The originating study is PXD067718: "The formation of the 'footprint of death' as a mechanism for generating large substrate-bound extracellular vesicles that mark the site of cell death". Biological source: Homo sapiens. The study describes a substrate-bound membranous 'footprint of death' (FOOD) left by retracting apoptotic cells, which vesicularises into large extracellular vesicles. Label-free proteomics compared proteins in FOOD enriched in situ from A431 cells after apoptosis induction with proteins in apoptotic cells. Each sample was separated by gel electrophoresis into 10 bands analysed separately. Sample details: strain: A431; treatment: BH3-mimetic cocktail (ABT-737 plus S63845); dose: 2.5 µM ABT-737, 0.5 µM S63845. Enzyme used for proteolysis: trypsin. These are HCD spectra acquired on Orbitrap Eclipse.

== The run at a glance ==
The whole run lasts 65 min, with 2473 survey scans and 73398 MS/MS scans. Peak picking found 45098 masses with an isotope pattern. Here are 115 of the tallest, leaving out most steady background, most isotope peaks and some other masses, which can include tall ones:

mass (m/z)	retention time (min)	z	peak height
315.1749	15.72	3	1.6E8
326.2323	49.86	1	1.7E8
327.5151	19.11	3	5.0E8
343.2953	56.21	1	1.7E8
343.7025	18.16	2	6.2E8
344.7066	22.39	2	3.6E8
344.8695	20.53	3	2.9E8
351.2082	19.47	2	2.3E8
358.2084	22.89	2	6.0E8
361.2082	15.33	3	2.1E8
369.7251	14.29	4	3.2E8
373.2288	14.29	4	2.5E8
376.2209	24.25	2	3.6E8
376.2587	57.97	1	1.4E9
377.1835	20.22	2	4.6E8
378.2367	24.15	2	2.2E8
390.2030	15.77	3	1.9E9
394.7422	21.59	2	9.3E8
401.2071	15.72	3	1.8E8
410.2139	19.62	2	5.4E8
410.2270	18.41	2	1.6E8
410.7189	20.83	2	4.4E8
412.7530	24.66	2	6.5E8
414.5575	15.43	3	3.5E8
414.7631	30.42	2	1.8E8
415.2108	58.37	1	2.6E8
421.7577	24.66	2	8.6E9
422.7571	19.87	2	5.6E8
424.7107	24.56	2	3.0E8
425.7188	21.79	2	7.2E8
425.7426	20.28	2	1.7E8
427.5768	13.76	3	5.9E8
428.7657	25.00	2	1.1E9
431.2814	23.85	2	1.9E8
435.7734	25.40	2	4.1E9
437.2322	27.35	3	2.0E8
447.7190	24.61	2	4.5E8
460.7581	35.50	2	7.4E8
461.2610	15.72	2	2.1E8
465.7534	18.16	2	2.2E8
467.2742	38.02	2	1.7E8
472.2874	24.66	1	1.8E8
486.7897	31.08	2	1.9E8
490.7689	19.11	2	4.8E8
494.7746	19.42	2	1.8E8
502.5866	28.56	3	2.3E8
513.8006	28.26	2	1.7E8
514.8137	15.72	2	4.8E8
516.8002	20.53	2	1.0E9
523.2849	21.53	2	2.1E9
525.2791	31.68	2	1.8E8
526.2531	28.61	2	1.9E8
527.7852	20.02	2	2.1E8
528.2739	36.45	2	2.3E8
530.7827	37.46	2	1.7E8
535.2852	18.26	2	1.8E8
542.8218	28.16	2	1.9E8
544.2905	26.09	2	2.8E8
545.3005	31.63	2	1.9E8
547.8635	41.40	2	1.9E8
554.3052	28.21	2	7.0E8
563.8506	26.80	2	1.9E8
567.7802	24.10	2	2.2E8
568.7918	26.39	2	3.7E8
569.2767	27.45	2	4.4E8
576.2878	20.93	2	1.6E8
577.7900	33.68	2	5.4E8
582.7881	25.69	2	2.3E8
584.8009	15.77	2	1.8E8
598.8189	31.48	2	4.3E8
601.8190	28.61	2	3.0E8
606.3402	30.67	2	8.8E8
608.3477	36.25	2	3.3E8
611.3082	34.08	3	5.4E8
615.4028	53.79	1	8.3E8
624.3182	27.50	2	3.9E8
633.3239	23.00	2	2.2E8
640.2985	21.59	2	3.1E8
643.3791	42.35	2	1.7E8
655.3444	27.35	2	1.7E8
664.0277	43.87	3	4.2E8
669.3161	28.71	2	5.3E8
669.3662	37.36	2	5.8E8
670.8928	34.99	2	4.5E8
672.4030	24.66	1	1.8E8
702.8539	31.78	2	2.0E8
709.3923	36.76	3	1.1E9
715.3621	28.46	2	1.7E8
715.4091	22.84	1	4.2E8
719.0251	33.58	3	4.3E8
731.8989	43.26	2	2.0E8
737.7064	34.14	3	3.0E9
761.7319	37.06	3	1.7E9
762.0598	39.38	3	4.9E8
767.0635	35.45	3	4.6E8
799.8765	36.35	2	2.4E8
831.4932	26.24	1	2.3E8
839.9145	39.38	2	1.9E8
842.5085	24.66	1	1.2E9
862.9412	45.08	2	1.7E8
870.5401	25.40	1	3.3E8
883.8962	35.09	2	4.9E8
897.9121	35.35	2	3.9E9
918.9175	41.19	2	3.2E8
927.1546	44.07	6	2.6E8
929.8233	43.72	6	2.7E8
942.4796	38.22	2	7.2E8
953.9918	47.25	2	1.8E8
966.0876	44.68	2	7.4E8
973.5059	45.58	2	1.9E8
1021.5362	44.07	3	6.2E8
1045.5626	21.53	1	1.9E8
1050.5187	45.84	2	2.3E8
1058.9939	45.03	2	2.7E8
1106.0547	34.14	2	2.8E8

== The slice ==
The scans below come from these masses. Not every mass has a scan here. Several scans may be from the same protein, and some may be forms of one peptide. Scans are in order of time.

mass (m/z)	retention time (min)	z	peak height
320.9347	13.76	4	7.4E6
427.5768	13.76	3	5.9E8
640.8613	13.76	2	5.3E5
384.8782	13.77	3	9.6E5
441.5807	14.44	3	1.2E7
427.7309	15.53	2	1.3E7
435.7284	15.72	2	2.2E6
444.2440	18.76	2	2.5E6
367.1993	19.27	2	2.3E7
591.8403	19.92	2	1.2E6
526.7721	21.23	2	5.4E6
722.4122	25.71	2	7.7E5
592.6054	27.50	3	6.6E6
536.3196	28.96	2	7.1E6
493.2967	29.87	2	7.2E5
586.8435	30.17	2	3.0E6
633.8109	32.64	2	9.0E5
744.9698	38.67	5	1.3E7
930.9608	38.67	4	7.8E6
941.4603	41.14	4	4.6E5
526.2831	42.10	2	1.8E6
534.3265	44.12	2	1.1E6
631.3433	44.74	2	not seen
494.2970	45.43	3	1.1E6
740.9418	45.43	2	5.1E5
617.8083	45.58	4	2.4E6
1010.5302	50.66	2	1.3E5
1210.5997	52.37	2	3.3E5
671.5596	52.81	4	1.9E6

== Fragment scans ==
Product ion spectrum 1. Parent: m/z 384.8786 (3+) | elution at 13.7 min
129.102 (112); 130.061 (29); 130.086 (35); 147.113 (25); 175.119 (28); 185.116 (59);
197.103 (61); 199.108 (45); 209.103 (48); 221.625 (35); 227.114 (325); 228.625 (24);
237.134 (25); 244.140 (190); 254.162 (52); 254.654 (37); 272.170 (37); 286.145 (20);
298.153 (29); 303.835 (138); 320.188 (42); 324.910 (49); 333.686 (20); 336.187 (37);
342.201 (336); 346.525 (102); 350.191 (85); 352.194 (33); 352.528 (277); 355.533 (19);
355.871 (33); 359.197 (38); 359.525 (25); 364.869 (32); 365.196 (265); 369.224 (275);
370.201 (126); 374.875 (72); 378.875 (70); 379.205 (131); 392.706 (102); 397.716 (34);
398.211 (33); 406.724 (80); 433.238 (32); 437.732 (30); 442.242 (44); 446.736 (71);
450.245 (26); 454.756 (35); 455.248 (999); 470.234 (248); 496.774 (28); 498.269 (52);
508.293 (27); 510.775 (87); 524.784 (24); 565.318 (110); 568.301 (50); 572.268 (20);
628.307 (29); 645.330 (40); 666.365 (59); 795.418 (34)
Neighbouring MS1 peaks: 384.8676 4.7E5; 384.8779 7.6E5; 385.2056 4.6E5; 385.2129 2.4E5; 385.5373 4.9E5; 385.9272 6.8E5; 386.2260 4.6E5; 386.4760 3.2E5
Peptide matches:
- SRPETGRPRP, firm
Peak identities:
185.116: y3(2+)
227.114: b2-17
244.140: b2
254.162: y2-18
254.654: y4-17(2+)
272.170: y2
286.145: b5(2+)
303.835: y8(3+)
333.686: y6-17(2+)
342.201: y6(2+)
352.194: y3-17
355.871: y9(3+)
369.224: y3
378.875: p-18(3+)
379.205: p-17(3+)
392.706: b7(2+)
397.716: y7-18(2+)
398.211: y7-17(2+)
406.724: y7(2+)
442.242: a4
446.736: y8-17(2+)
455.248: y8(2+)
470.234: b4
508.293: y4-17
510.775: b9-17(2+)
524.784: y9-17(2+)
565.318: y5-17
628.307: b6
666.365: y6-17
795.418: y7-17

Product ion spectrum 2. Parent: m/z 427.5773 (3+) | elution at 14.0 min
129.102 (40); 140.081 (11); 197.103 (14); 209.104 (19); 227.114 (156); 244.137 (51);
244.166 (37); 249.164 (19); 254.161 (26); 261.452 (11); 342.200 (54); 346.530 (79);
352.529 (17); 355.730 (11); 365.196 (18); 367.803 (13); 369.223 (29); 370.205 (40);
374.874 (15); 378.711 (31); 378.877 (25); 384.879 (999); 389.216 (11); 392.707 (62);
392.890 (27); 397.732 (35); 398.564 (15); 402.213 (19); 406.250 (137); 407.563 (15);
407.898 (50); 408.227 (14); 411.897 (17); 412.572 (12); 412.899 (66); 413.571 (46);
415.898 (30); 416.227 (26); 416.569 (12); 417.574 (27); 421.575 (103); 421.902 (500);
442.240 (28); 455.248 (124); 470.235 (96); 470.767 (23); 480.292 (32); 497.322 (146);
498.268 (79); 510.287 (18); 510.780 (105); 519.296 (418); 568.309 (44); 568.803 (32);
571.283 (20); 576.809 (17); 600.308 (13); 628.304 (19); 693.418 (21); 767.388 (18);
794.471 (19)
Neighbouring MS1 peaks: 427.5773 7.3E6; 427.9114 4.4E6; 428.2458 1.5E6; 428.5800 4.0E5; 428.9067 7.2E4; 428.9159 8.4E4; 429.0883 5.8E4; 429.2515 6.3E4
Against scan 1, this peptide measures about 128.10 Da heavier. The two peak together, so the shorter may have broken off the longer in the ion source. Shared peaks include scan 1's b2, b4, b6 and b7(2+). Shifted by that mass, divided by the ion's charge: scan 1's y3 to 497.322 (y4 here), y3(2+) to 249.164 (y4(2+) here), y6(2+) to 406.250 (y7(2+) here), y7(2+) to 470.767 (y8(2+) here), y8(2+) to 519.296 (y9(2+) here).
Peptide matches:
- SRPETGRPRPK, firm
Peak identities:
129.102: y1-18
227.114: b2-17
244.137: b2
244.166: y2
249.164: y4(2+)
254.161: internal RP
355.730: y6(2+)
392.707: b7(2+)
397.732: y7-17(2+)
398.564: y10(3+)
406.250: y7(2+)
421.575: p-18(3+)
421.902: p-17(3+)
442.240: a4
470.235: b4
470.767: y8(2+)
480.292: y4-17
497.322: y4
519.296: y9(2+)
571.283: b5
600.308: a6
628.304: b6
693.418: y6-17
767.388: b7-17
794.471: y7-17

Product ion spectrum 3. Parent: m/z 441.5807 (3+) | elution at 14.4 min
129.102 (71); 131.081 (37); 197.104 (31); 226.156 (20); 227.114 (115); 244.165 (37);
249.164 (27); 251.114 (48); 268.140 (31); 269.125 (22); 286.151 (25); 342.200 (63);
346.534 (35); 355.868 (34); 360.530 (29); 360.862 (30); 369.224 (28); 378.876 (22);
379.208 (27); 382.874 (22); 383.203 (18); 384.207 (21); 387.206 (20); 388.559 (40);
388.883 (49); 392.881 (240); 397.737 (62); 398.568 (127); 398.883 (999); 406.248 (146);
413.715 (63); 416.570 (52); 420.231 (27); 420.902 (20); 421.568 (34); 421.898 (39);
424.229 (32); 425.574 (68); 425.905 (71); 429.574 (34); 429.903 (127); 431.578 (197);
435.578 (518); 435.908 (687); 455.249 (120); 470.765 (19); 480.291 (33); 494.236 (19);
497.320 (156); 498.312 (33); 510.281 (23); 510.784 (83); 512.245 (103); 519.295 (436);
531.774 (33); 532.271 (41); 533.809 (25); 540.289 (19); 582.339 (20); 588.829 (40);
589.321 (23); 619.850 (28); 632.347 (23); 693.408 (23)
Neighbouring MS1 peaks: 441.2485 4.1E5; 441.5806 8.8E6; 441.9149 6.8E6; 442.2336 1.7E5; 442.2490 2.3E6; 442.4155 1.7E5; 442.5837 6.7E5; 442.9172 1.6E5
Against scan 2, the neutral mass is about 42.01 Da heavier. Recurring here: that scan's y2, y4, y4(2+), y7(2+), y8(2+), y9(2+) and y10(3+). Moved by the same mass, divided by the ion's charge: scan 2's b2 to 286.151, b4 to 512.245, b7(2+) to 413.715.
Peptide matches:
- [Acetyl]-SRPETGRPRPK, fair
Peak identities:
129.102: y1-18
226.156: y2-18
244.165: y2
249.164: y4(2+)
268.140: b2-18
269.125: b2-17
286.151: b2
346.534: y9(3+)
383.203: b3
397.737: y7-17(2+)
398.568: y10(3+)
406.248: y7(2+)
413.715: b7(2+)
435.578: p-18(3+)
435.908: p-17(3+)
470.765: y8(2+)
480.291: y4-17
494.236: b4-18
497.320: y4
510.784: y9-17(2+)
512.245: b4
519.295: y9(2+)
531.774: b9-17(2+)
532.271: b9-17(2+) 13C
540.289: b9(2+)
588.829: y10-17(2+)
693.408: y6-17

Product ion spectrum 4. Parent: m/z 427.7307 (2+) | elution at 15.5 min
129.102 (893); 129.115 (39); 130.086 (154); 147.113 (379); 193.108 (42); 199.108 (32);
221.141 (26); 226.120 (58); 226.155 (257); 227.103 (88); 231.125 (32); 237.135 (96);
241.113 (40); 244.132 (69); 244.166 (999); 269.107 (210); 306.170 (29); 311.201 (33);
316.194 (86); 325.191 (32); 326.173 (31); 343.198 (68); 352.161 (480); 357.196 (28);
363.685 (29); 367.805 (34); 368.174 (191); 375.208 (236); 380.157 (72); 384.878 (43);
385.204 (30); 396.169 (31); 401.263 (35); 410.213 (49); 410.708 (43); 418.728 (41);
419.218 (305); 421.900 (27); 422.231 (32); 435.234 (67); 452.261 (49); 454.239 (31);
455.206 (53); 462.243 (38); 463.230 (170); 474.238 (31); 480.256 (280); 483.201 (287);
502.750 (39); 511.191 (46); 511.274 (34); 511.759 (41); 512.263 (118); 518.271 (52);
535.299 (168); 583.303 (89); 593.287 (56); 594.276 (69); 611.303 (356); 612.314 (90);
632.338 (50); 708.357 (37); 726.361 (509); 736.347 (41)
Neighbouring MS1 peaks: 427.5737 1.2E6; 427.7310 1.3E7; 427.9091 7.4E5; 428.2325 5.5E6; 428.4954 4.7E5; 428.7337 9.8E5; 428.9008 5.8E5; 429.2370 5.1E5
Peptide matches:
- KDVHMPK, firm
Peak identities:
129.102: y1-18
130.086: y1-17
147.113: y1
226.120: b2-18
226.155: y2-18
227.103: b2-17
237.135: internal VH
241.113: internal HM-28
244.132: b2
244.166: y2
269.107: internal HM
306.170: y5(2+)
325.191: b3-18
326.173: b3-17
343.198: b3
352.161: internal DVH
357.196: y3-18
363.685: y6(2+)
368.174: internal VHM
375.208: y3
418.728: p-18(2+)
419.218: p-17(2+)
452.261: a4
462.243: b4-18
463.230: b4-17
480.256: b4
483.201: internal DVHM
512.263: y4
583.303: a5
593.287: b5-18
594.276: b5-17
611.303: b5
708.357: b6
726.361: y6

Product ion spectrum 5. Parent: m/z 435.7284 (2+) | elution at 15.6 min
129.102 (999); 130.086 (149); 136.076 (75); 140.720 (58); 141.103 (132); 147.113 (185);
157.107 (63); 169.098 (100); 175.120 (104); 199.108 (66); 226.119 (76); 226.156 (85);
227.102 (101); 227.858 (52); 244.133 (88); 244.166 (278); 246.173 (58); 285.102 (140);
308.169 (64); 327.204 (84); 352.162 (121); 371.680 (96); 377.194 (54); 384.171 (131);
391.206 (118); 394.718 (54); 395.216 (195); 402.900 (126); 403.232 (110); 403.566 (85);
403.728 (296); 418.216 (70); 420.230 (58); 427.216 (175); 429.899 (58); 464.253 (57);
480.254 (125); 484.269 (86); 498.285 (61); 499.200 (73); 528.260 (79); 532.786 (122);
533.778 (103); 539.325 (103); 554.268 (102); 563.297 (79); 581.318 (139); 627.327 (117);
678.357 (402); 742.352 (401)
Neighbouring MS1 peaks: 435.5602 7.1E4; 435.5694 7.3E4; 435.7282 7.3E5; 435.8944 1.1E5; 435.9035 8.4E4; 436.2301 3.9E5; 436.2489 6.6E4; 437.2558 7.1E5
Relative to scan 4, the neutral mass is about 16.00 Da heavier. Recurring here: that scan's b2, b4, y1 and y2. Shifted by that mass, divided by the ion's charge: that scan's y3 to 391.206, y4 to 528.260, y6 to 742.352, y6(2+) to 371.680.
Peptide matches:
- KDVHM[Oxidation]PK, firm
Peak identities:
129.102: y1-18
130.086: y1-17
147.113: y1
226.119: b2-18
226.156: y2-18
227.102: b2-17
244.133: b2
244.166: y2
327.204: y3-64
352.162: internal DVH
371.680: y6(2+)
384.171: internal VHM[Oxidation]
391.206: y3
403.728: p-64(2+)
427.216: p-17(2+)
480.254: b4
499.200: internal DVHM[Oxidation]
528.260: y4
563.297: b5-64
627.327: y5
678.357: y6-64
742.352: y6

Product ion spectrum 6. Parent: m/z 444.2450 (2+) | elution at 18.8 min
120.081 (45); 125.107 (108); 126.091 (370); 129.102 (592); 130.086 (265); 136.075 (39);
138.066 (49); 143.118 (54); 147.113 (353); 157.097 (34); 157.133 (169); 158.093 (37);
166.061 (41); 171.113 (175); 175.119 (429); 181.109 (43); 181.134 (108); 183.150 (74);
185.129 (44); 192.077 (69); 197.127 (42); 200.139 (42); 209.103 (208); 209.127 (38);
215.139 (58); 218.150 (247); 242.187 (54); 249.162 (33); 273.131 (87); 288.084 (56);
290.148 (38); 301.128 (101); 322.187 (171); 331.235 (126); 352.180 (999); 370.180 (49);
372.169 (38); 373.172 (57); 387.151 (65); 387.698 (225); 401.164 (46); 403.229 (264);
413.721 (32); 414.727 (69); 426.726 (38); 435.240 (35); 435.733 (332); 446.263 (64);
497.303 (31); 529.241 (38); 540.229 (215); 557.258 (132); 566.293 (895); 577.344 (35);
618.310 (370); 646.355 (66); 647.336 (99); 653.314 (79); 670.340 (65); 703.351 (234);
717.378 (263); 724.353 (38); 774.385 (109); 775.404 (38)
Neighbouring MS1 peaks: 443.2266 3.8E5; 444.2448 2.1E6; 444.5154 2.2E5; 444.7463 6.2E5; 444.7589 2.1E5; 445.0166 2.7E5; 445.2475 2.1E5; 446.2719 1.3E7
Peptide matches:
- [Acetyl]-KVGDDIAK, good
Peak identities:
129.102: y1-18
130.086: y1-17
143.118: a1
147.113: y1
171.113: b1
200.139: y2-18
218.150: y2
242.187: a2
288.084: internal GDD
331.235: y3
387.151: internal VGDD
401.164: internal GDDI
435.240: p-18(2+)
435.733: p-17(2+)
446.263: y4
540.229: b5-17
557.258: b5
618.310: y6
653.314: b6-17
670.340: b6
717.378: y7
724.353: b7-17

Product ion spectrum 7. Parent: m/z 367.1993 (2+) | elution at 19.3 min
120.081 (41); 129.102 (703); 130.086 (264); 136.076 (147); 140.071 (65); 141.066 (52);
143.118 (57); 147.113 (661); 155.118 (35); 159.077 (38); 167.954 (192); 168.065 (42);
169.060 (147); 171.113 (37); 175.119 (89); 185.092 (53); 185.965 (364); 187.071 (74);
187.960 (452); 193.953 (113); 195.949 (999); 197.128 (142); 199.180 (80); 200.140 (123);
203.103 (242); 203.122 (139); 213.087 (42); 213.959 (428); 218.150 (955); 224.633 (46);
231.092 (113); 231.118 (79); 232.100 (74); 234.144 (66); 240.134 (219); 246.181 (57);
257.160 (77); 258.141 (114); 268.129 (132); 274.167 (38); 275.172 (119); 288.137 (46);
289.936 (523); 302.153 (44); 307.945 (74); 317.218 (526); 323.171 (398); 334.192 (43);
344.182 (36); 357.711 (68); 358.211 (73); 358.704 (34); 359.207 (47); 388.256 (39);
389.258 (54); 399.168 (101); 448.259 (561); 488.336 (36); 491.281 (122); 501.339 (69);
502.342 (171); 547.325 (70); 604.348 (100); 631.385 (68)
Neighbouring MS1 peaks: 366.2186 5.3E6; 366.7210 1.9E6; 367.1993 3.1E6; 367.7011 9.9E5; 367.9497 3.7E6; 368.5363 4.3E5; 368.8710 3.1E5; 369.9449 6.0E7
Peptide matches:
- EGVMVAK, firm
Peak identities:
129.102: y1-18
130.086: y1-17
147.113: y1
159.077: a2
169.060: b2-18
187.071: b2
200.140: y2-18
218.150: y2
224.633: y4(2+)
258.141: a3
268.129: b3-18
274.167: y5(2+)
288.137: internal GVM
302.153: internal MVA
317.218: y3
399.168: b4-18
448.259: y4
547.325: y5
604.348: y6

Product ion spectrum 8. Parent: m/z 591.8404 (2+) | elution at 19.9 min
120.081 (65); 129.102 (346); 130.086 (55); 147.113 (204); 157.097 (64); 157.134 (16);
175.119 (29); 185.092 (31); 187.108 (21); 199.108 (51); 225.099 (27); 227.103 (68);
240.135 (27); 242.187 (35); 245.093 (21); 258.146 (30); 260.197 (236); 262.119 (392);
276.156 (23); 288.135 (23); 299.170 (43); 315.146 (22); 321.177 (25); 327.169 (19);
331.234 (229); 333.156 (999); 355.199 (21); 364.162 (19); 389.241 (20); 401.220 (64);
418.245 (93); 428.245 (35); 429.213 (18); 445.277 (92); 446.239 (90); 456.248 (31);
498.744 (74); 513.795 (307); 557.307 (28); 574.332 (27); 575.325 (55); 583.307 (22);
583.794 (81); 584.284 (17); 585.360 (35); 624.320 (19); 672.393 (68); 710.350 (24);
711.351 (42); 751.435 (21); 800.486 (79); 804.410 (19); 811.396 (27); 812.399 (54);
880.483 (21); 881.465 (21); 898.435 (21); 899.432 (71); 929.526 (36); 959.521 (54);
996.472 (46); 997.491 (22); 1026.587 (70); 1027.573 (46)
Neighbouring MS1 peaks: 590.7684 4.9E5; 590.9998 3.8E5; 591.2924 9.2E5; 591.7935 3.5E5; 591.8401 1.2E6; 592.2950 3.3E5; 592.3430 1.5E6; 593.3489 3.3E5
Peptide matches:
- GVPEKSPVLEK, firm
Peak identities:
129.102: a2
130.086: y1-17
147.113: y1
157.097: b2
258.146: y2-18
276.156: y2
355.199: internal PEK
389.241: y3
513.795: y9(2+)
585.360: y5
672.393: y6
800.486: y7
929.526: y8
1026.587: y9

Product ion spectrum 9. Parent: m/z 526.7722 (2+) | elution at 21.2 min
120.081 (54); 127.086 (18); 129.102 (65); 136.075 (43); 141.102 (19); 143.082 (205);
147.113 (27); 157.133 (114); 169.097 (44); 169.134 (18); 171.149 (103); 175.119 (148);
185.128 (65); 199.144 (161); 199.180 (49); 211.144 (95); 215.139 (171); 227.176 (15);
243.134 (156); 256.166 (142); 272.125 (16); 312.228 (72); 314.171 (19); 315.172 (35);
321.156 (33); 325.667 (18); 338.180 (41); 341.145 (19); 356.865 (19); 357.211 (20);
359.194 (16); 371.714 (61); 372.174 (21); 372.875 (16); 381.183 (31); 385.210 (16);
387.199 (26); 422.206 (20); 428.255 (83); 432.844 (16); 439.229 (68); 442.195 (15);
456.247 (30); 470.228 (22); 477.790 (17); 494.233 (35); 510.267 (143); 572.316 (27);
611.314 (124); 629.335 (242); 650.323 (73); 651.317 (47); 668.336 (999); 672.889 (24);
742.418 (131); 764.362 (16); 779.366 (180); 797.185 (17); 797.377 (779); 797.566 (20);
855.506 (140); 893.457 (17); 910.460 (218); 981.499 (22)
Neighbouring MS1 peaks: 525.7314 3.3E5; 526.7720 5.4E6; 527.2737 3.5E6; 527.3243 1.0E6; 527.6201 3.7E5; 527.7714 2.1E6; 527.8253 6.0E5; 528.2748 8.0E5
Peptide matches:
- AALEGTATYR, firm
Peak identities:
136.075: Imm-Y
143.082: b2
157.133: internal AL-28
175.119: y1
185.128: internal AL
215.139: internal LE-28
243.134: internal LE
256.166: b3
314.171: internal ALE
321.156: y2-17
325.667: y6-18(2+)
338.180: y2
357.211: a4
385.210: b4
422.206: y3-17
439.229: y3
510.267: y4
611.314: y5
650.323: y6-18
668.336: y6
779.366: y7-18
797.377: y7
910.460: y8
981.499: y9
Likely co-fragmented peptide: VVLIGGKPDR (2+, m/z 527.32): b2 199.144, b3 312.228, y3 387.199, y5 572.316, y6 629.335, y7 742.418, y8 855.506

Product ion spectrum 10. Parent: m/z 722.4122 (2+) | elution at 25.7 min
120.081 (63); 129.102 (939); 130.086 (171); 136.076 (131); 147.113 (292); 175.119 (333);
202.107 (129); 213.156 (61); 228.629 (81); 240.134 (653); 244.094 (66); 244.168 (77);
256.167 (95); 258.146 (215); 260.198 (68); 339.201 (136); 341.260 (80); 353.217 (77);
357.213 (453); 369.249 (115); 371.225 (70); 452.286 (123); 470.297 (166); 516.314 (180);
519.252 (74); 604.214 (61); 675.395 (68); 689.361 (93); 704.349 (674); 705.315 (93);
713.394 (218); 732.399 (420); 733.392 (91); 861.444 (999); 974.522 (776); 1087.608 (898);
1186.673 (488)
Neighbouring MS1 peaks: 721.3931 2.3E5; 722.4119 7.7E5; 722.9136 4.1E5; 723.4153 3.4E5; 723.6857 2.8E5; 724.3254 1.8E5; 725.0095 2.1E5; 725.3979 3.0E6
Peptide matches:
- EKVLIEGSINSVR, firm
Peak identities:
175.119: y1
240.134: b2-18
258.146: b2
339.201: b3-18
357.213: b3
452.286: b4-18
470.297: b4
732.399: y7
861.444: y8
974.522: y9
1087.608: y10
1186.673: y11

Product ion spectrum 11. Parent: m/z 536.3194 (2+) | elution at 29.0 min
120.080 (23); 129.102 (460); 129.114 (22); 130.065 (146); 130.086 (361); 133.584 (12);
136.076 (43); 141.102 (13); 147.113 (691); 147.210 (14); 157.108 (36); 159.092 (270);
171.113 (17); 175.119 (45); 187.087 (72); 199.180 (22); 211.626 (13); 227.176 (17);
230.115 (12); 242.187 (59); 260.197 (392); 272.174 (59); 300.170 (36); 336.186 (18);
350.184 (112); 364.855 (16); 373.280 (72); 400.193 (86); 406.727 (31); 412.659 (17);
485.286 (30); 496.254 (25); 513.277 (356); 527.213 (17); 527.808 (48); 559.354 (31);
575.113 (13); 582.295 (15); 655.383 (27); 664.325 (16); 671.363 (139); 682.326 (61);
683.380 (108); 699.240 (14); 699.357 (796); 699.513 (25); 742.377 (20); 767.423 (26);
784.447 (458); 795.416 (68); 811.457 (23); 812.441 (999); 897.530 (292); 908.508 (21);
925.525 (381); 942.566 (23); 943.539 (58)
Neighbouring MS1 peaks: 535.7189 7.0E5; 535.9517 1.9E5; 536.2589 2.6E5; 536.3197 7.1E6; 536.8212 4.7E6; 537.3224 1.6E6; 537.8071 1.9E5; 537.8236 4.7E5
Peptide matches:
- RNEIWLLK, firm
Peak identities:
129.102: y1-18
129.114: a1
130.086: y1-17
147.113: y1
159.092: Imm-W
199.180: internal LL-28
227.176: internal LL
242.187: y2-18
260.197: y2
272.174: internal IW-28
300.170: internal IW
350.184: b5(2+)
373.280: y3
400.193: b3
406.727: b6(2+)
485.286: a4
496.254: b4-17
513.277: b4
527.808: p-17(2+)
671.363: a5
682.326: b5-17
699.357: b5
784.447: a6
795.416: b6-17
812.441: b6
897.530: a7
925.525: b7

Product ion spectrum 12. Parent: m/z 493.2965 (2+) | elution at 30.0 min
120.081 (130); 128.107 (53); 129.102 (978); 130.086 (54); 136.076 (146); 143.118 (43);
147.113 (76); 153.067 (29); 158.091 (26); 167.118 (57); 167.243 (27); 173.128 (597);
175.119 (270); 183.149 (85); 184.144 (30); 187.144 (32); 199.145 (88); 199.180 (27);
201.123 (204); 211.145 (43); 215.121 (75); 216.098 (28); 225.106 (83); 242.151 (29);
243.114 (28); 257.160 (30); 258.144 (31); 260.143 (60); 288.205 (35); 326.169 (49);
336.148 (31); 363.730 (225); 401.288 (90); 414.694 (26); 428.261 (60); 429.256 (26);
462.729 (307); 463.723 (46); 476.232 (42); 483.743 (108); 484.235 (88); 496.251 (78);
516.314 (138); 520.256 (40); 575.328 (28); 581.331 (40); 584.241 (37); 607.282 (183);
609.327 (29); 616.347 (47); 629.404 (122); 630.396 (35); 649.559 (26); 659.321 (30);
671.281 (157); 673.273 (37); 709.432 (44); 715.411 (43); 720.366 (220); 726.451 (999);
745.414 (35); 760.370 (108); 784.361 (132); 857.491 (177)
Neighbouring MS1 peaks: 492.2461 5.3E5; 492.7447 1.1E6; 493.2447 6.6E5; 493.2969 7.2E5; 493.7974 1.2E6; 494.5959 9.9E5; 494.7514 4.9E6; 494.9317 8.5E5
Peptide matches:
- KMPLDILR, firm
Peak identities:
158.091: y1-17
175.119: y1
243.114: b2-17
260.143: b2
288.205: y2
326.169: internal PLD
363.730: y6(2+)
401.288: y3
516.314: y4
629.404: y5
709.432: y6-17
726.451: y6
857.491: y7

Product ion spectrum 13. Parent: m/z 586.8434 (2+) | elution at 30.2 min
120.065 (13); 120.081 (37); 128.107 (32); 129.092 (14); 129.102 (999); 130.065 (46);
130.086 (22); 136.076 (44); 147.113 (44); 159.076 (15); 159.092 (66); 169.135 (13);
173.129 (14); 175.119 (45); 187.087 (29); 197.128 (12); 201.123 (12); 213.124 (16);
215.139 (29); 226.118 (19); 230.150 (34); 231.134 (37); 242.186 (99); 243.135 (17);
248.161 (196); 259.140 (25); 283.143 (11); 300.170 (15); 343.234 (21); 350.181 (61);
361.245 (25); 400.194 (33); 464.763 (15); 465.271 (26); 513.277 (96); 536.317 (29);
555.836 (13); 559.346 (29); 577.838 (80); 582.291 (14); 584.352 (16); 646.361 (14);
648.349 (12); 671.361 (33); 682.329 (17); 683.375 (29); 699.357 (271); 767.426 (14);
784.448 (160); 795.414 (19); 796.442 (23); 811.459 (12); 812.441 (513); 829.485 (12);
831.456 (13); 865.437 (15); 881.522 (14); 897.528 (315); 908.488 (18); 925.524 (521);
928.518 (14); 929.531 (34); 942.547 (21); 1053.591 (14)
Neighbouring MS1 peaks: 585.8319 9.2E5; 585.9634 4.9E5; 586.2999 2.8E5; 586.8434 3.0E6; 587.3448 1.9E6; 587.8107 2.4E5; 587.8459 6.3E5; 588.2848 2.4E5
Relative to scan 11, the neutral mass is about 101.05 Da heavier. Shared peaks include that scan's b3, b4, b5, b5(2+), b6 and b7. Moved by the same mass: that scan's y1 to 248.161 (y2 here), y2 to 361.245 (y3 here).
Peptide matches:
- RNEIWLLKT, firm
Peak identities:
120.065: y1
159.092: Imm-W
215.139: internal EI-28
230.150: y2-18
231.134: y2-17
242.186: internal LK
243.135: internal EI
248.161: y2
300.170: internal IW
343.234: y3-18
350.181: b5(2+)
361.245: y3
400.194: b3
513.277: b4
577.838: p-18(2+)
671.361: a5
682.329: b5-17
699.357: b5
784.448: a6
795.414: b6-17
812.441: b6
897.528: a7
925.524: b7

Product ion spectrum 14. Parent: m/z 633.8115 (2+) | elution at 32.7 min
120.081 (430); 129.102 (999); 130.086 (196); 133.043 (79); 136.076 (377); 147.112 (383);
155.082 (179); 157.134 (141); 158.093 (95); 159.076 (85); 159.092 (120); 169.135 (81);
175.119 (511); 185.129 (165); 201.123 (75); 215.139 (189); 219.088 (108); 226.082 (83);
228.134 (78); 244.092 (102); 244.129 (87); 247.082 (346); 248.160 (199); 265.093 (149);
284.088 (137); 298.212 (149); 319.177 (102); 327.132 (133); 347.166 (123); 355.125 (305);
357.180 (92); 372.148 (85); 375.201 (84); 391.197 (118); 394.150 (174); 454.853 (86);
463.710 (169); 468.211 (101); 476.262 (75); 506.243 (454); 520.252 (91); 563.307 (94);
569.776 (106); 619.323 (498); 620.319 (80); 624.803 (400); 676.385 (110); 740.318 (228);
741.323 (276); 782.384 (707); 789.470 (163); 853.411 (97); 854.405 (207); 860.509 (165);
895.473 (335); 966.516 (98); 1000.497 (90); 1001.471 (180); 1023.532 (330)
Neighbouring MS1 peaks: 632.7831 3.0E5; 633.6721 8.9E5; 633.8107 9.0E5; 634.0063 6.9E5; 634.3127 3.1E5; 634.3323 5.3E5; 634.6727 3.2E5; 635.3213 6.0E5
Peptide matches:
- QDGALYLMAER, firm
Peak identities:
136.076: Imm-Y
157.134: internal AL-28
158.093: y1-17
175.119: y1
185.129: internal AL
226.082: b2-18
244.092: b2
284.088: b3-17
355.125: b4-17
357.180: internal DGAL
372.148: b4
375.201: y3
468.211: b5-17
506.243: y4
569.776: y10(2+)
619.323: y5
624.803: p-18(2+)
782.384: y6
895.473: y7
966.516: y8
1023.532: y9

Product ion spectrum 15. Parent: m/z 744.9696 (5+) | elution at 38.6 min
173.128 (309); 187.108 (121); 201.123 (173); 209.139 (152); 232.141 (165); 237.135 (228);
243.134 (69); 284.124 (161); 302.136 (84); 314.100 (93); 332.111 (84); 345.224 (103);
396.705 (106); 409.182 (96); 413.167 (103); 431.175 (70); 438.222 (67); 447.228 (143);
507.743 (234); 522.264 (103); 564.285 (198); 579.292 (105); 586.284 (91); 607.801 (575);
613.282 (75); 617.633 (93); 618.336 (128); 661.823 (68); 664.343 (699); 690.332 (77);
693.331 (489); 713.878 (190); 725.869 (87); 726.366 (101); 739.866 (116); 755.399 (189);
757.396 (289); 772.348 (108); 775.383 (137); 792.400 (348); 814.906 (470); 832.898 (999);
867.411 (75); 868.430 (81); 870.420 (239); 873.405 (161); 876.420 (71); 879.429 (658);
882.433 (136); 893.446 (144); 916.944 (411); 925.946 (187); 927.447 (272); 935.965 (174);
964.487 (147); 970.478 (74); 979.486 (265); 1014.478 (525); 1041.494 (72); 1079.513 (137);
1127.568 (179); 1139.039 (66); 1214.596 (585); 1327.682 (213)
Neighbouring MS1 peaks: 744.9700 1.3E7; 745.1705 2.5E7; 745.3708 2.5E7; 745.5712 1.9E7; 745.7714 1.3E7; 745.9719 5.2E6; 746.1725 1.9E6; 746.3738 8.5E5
Peptide matches:
- HVGDLGNVTADKDGVADVSIEDSVISLSGDHC[Carbamidomethyl]IIGR, firm
Peak identities:
173.128: internal VT-28
187.108: internal VS
201.123: internal VT
209.139: a2
232.141: y2
237.135: b2
243.134: internal IE
284.124: internal DVS-18
302.136: internal DVS
314.100: internal EDS-18
332.111: internal EDS
345.224: y3
396.705: b8(2+)
409.182: b4
431.175: internal EDSV
438.222: b9-18(2+)
447.228: b9(2+)
507.743: y9(2+)
522.264: b5
564.285: y10(2+)
579.292: b6
607.801: y11(2+)
617.633: b19(3+)
618.336: y5
661.823: b13(2+)
664.343: y12(2+)
690.332: b14(2+)
693.331: b7
713.878: y13(2+)
739.866: b15(2+)
755.399: y6
757.396: y14(2+)
775.383: b16(2+)
792.400: b8
814.906: y15(2+)
832.898: b17(2+)
870.420: y7
876.420: b9-17
879.429: y16(2+)
882.433: b18(2+)
893.446: b9
916.944: b19-18(2+)
925.946: b19(2+)
927.447: y8
935.965: y17(2+)
964.487: b10
970.478: y18-18(2+)
979.486: y18(2+)
1014.478: y9
1079.513: b11
1127.568: y10
1139.039: b23-18(2+)
1214.596: y11
1327.682: y12

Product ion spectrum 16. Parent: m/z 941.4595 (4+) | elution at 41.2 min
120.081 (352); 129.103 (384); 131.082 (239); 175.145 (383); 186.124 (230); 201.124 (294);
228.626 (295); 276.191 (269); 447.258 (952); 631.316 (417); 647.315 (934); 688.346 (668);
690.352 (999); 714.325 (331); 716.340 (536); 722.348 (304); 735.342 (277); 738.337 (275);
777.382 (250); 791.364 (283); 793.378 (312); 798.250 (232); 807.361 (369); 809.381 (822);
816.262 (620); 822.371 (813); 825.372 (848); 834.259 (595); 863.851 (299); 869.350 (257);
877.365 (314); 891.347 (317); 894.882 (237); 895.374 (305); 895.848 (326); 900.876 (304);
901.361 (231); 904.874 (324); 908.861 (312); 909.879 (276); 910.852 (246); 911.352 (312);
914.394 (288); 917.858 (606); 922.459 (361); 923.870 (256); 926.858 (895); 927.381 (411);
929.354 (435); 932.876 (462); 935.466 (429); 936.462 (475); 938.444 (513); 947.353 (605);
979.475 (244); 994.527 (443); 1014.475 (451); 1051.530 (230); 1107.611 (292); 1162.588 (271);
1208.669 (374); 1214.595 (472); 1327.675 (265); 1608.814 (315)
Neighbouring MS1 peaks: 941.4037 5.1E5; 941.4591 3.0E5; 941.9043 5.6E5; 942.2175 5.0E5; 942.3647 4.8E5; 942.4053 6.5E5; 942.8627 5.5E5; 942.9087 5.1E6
Peptide matches: unknown

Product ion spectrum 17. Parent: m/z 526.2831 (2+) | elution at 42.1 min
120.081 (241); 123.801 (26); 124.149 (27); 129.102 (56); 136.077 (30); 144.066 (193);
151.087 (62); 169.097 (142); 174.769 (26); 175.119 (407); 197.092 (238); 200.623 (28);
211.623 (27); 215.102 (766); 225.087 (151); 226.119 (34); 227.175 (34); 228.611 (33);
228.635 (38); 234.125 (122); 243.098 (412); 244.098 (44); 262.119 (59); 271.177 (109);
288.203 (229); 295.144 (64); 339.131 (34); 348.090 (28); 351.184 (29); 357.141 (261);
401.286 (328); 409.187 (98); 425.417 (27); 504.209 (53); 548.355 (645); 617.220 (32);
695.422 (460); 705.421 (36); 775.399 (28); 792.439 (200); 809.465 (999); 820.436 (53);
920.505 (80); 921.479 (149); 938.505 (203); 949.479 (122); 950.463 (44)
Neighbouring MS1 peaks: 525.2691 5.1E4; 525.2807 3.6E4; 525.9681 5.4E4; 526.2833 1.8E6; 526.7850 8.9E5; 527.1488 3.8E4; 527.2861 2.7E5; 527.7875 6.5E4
Peptide matches:
- [Acetyl]-AENFFILR, good
Peak identities:
120.081: Imm-F
175.119: y1
215.102: a2
225.087: b2-18
227.175: internal IL
234.125: internal NF-28
243.098: b2
262.119: internal NF
271.177: y2-17
288.203: y2
295.144: internal FF
339.131: b3-18
357.141: b3
401.286: y3
409.187: internal NFF
504.209: b4
548.355: y4
695.422: y5
792.439: y6-17
809.465: y6
920.505: y7-18
921.479: y7-17
938.505: y7

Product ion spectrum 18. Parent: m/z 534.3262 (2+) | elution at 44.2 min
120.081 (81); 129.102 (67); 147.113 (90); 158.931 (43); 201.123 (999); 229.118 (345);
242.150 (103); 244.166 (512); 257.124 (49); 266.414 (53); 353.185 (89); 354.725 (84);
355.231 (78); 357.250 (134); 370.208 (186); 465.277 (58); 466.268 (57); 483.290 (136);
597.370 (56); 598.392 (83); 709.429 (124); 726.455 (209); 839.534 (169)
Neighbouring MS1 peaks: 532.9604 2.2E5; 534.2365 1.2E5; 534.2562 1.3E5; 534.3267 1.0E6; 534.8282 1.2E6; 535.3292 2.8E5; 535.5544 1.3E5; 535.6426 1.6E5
Peptide matches:
- DLLQQLLPK, firm
Peak identities:
129.102: y1-18
147.113: y1
201.123: a2
229.118: b2
242.150: internal LQ
244.166: y2
257.124: internal QQ
355.231: internal LLQ
357.250: y3
370.208: internal LQQ
483.290: internal LLQQ
598.392: y5
709.429: y6-17
726.455: y6
839.534: y7

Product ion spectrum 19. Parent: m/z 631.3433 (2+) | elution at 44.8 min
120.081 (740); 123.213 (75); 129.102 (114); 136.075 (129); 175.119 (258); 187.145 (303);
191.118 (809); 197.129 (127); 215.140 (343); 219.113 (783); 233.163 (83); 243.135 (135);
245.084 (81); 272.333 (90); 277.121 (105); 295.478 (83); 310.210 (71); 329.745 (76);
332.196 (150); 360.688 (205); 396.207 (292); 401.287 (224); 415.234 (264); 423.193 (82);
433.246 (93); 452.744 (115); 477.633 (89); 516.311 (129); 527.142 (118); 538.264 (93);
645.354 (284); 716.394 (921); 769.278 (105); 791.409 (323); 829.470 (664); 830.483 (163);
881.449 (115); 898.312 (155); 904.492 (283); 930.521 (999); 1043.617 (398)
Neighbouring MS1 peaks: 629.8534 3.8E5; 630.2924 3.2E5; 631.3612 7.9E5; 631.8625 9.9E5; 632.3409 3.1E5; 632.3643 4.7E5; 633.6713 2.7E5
Peptide matches:
- M[Oxidation]VVSIAEDLLR, firm
Peak identities:
175.119: y1
219.113: a2
401.287: y3
516.311: y4
645.354: y5
716.394: y6
829.470: y7

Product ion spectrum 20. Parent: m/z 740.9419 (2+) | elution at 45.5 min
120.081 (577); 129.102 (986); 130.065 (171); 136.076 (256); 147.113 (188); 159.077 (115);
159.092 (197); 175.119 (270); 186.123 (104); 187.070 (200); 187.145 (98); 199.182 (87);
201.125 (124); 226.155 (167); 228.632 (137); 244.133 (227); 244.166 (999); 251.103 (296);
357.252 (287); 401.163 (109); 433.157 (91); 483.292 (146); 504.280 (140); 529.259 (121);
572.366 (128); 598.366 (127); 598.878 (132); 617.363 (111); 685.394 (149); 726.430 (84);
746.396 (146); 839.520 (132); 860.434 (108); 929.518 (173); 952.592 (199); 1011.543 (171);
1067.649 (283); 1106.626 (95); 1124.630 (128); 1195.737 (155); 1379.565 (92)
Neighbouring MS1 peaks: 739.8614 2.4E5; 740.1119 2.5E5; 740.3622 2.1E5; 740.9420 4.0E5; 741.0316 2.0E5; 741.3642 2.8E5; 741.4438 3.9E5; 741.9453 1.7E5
Against scan 18, the neutral mass is about 413.23 Da heavier. Recurring here: scan 18's y1, y2, y3 and y7.
Peptide matches:
- DAVKDLLQQLLPK, firm
Peak identities:
129.102: y1-18
147.113: y1
159.077: a2
187.070: b2
226.155: y2-18
244.166: y2
357.252: y3
483.292: internal LLQQ
529.259: b5
598.366: y10(2+)
839.520: y7
1011.543: b9
1067.649: y9
1106.626: b10-18
1124.630: b10
1195.737: y10

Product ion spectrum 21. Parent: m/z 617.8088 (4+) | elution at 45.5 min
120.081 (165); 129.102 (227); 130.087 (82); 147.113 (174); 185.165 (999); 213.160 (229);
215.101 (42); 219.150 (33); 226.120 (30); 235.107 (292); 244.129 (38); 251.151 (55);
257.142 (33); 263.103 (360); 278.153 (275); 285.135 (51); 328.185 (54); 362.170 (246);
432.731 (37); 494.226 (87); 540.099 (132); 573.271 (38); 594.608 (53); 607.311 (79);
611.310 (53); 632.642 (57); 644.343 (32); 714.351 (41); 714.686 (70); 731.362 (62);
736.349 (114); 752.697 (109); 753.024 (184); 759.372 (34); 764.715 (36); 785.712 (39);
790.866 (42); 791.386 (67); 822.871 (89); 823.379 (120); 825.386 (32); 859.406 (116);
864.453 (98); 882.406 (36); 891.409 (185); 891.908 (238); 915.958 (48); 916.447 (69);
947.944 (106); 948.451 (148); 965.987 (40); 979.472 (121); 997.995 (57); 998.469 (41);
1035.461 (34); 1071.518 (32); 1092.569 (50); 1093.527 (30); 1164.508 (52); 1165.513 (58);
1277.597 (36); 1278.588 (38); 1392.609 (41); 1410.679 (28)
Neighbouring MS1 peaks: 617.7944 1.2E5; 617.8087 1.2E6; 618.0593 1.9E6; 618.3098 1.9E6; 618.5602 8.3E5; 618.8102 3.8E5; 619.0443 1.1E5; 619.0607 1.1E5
Peptide matches:
- LVDFVIHFM[Oxidation]EEIDKEISEMK, firm
Peak identities:
120.081: Imm-F
129.102: y1-18
130.087: y1-17
147.113: y1
185.165: a2
213.160: b2
215.101: internal VD
235.107: internal DF-28
244.129: internal DK
251.151: internal IH
257.142: internal HF-28
263.103: internal DF
278.153: y2
285.135: internal HF
328.185: b3
362.170: internal VDF
432.731: y7(2+)
494.226: y4
594.608: y14(3+)
607.311: y5
611.310: y10(2+)
714.351: y17(3+)
714.686: y17(3+) 13C
736.349: y6
752.697: y18(3+)
753.024: y18(3+) 13C
785.712: y19(3+)
822.871: y13(2+)
823.379: y13(2+) 13C
859.406: y14-64(2+)
864.453: y7
882.406: y14-18(2+)
891.409: y14(2+)
891.908: y14(2+) 13C
947.944: y15(2+)
948.451: y15(2+) 13C
979.472: y8
1092.569: y9

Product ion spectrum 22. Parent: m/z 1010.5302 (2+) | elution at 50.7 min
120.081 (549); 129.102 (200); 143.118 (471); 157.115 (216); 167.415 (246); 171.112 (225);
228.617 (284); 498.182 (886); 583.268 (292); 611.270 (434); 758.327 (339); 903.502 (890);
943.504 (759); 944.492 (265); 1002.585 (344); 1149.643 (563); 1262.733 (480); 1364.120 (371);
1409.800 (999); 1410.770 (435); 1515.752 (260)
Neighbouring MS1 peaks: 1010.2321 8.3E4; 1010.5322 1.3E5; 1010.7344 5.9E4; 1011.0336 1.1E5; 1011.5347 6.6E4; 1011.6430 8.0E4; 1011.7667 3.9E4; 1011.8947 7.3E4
Peptide matches:
- [Acetyl]-PDENIFLFVPNLIGYAR, good
Peak identities:
120.081: Imm-F
143.118: internal IG-28
171.112: internal IG
498.182: b4
611.270: b5
758.327: b6
903.502: y8
1002.585: y9
1149.643: y10
1262.733: y11
1409.800: y12

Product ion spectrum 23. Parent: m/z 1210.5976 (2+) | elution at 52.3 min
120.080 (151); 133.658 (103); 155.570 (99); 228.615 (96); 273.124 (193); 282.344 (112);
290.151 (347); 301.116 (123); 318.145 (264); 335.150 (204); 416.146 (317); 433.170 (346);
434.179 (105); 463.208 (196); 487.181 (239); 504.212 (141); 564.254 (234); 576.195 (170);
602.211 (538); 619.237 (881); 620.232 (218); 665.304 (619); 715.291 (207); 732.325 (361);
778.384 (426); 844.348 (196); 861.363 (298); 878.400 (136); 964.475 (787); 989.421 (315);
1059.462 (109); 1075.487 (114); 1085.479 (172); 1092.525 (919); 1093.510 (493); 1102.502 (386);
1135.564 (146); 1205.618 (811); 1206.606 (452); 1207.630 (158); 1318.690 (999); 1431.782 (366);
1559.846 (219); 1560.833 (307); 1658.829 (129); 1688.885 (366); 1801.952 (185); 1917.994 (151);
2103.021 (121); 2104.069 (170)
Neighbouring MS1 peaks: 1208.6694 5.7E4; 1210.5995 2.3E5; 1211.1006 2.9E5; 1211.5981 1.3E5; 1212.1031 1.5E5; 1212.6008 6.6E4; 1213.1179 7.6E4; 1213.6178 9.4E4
Peptide matches: no reliable match

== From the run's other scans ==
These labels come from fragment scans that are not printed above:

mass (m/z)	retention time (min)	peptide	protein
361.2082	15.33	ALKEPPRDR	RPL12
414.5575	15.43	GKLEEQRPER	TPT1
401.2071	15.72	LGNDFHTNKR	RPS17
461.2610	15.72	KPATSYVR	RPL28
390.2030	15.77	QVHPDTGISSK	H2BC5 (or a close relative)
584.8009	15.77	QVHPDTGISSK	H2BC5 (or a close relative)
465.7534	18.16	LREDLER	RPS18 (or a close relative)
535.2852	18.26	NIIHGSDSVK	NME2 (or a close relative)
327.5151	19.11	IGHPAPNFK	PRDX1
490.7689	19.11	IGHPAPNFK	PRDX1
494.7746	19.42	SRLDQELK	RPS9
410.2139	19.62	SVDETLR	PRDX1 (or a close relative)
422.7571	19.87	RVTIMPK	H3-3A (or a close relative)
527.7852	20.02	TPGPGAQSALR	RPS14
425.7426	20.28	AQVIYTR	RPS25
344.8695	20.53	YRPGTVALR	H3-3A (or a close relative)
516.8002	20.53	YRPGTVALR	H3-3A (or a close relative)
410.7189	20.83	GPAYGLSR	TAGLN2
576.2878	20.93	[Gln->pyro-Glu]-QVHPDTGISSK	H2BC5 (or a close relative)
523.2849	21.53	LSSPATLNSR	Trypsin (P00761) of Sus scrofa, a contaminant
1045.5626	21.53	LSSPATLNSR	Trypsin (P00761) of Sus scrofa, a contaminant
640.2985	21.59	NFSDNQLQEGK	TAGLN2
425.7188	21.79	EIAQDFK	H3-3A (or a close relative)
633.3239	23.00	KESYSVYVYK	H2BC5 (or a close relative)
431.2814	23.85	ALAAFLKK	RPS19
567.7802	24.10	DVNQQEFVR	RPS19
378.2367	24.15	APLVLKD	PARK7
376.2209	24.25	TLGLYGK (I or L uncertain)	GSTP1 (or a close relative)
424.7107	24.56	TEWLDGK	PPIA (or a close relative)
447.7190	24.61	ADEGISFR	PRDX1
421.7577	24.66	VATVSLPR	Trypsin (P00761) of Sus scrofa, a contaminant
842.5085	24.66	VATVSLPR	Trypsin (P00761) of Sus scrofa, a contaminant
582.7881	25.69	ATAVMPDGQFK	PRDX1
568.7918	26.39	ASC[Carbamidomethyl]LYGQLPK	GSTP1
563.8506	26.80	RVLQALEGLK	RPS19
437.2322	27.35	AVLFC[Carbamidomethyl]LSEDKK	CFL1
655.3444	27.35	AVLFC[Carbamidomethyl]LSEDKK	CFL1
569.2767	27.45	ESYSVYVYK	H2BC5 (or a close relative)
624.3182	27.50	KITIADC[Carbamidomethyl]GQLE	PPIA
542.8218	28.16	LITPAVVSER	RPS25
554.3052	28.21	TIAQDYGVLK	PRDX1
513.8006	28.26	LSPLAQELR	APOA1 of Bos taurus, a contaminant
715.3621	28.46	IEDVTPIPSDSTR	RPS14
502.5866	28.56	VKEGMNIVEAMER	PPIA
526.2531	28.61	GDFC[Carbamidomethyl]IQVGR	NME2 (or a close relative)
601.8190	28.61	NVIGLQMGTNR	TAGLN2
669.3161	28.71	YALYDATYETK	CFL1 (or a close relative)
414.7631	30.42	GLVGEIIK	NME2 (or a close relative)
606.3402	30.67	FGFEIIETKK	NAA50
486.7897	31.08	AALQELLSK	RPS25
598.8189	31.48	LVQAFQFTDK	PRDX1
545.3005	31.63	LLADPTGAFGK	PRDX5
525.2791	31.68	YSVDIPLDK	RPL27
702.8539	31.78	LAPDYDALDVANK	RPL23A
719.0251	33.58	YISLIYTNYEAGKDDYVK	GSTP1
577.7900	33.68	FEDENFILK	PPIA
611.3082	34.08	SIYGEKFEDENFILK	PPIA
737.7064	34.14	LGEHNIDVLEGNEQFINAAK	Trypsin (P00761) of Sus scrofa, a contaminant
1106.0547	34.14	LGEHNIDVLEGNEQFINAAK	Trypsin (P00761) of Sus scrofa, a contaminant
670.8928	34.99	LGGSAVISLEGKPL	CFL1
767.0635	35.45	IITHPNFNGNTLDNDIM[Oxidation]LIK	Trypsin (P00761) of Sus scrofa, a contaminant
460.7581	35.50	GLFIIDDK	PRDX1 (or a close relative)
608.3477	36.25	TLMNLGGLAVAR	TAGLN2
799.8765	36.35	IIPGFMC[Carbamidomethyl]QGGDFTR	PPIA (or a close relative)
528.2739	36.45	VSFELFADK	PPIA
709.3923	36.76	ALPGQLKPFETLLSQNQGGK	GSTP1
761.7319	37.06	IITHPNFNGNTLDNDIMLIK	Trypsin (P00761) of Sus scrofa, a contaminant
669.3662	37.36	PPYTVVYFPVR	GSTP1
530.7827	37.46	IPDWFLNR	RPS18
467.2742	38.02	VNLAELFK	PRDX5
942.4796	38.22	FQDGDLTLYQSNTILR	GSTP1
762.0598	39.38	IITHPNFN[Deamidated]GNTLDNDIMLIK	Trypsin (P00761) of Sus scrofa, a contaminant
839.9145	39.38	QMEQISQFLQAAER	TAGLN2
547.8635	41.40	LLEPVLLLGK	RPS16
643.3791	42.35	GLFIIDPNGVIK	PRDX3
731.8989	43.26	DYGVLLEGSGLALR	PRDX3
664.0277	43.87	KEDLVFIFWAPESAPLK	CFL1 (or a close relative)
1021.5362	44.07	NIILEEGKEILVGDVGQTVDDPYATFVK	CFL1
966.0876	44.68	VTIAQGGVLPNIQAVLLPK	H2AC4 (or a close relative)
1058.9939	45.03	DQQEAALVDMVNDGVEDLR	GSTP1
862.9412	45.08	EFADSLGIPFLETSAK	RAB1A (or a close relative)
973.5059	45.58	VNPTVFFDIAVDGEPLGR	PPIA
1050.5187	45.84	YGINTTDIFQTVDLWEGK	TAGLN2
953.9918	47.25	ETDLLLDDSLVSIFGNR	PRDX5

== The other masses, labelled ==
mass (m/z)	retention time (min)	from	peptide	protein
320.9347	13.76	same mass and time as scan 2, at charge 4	SRPETGRPRPK	RPS10 (or a close relative)
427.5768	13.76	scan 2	SRPETGRPRPK	RPS10 (or a close relative)
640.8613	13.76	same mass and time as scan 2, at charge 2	SRPETGRPRPK	RPS10 (or a close relative)
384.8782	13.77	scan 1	SRPETGRPRP	RPS10 (or a close relative)
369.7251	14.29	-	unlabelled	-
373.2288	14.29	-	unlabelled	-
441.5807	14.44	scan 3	[Acetyl]-SRPETGRPRPK (uncertain)	RPS10 (or a close relative), if the peptide is right
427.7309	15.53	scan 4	KDVHMPK	RPS10 (or a close relative)
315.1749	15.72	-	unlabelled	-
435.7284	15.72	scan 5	KDVHM[Oxidation]PK	RPS10 (or a close relative)
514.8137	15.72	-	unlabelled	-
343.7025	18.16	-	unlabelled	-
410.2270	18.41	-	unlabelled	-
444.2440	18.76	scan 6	[Acetyl]-KVGDDIAK	RPL12
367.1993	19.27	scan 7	EGVMVAK	RPS10 (or a close relative)
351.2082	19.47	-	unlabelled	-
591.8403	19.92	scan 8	GVPEKSPVLEK	LAD1
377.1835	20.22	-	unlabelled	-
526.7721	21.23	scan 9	AALEGTATYR	HEBP1
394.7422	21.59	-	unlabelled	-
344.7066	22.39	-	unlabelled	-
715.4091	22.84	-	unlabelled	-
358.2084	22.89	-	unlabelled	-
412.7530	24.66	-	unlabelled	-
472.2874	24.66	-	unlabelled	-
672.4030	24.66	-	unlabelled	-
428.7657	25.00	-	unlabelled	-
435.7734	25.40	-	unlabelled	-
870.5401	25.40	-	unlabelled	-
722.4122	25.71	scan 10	EKVLIEGSINSVR	ARPC4
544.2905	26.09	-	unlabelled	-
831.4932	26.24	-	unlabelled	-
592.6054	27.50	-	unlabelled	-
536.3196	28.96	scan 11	RNEIWLLK	HEBP1
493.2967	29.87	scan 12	KMPLDILR	RAB12
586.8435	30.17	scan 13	RNEIWLLKT	HEBP1
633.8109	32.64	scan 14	QDGALYLMAER	GTF2H1
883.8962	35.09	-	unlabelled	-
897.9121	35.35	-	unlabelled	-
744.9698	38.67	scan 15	HVGDLGNVTADKDGVADVSIEDSVISLSGDHC[Carbamidomethyl]IIGR	SOD1
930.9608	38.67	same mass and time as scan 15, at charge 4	HVGDLGNVTADKDGVADVSIEDSVISLSGDHC[Carbamidomethyl]IIGR	SOD1
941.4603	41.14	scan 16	unlabelled	-
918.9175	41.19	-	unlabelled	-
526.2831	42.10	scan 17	[Acetyl]-AENFFILR	ARPC4
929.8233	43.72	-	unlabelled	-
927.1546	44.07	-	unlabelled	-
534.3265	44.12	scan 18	DLLQQLLPK	GTF2H1
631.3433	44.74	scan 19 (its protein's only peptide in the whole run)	M[Oxidation]VVSIAEDLLR	HEATR5B (rests on one peptide)
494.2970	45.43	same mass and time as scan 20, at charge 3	DAVKDLLQQLLPK	GTF2H1
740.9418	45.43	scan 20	DAVKDLLQQLLPK	GTF2H1
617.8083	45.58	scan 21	LVDFVIHFM[Oxidation]EEIDKEISEMK	ARPC4
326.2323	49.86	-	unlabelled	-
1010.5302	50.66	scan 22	[Acetyl]-PDENIFLFVPNLIGYAR	CDIPT
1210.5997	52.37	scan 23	unlabelled	-
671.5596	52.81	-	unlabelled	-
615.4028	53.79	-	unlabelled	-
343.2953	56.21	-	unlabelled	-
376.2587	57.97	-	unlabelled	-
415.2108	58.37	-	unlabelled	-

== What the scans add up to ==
- Scans 1, 2, 4, 5 and 7: 4 peptides of Small ribosomal subunit protein eS10 (RPS10, P46783). These scans cover residues 18-31 and 97-107 of its 165 residues. Each could also come from a close relative. Scan 3 may belong here too.
- Scans 9, 11 and 13: 3 peptides of Heme-binding protein 1 (HEBP1, Q9NRV9). These scans cover residues 153-162 and 181-189 of its 189 residues.
- Scans 10, 17 and 21: 3 peptides of Actin-related protein 2/3 complex subunit 4 (ARPC4, P59998). These scans cover residues 59-71, 98-105 and 131-150 of its 168 residues.
- Scans 14, 18 and 20: 3 peptides of General transcription factor IIH subunit 1 (GTF2H1, P32780). These scans cover residues 20-30 and 90-102 of its 548 residues.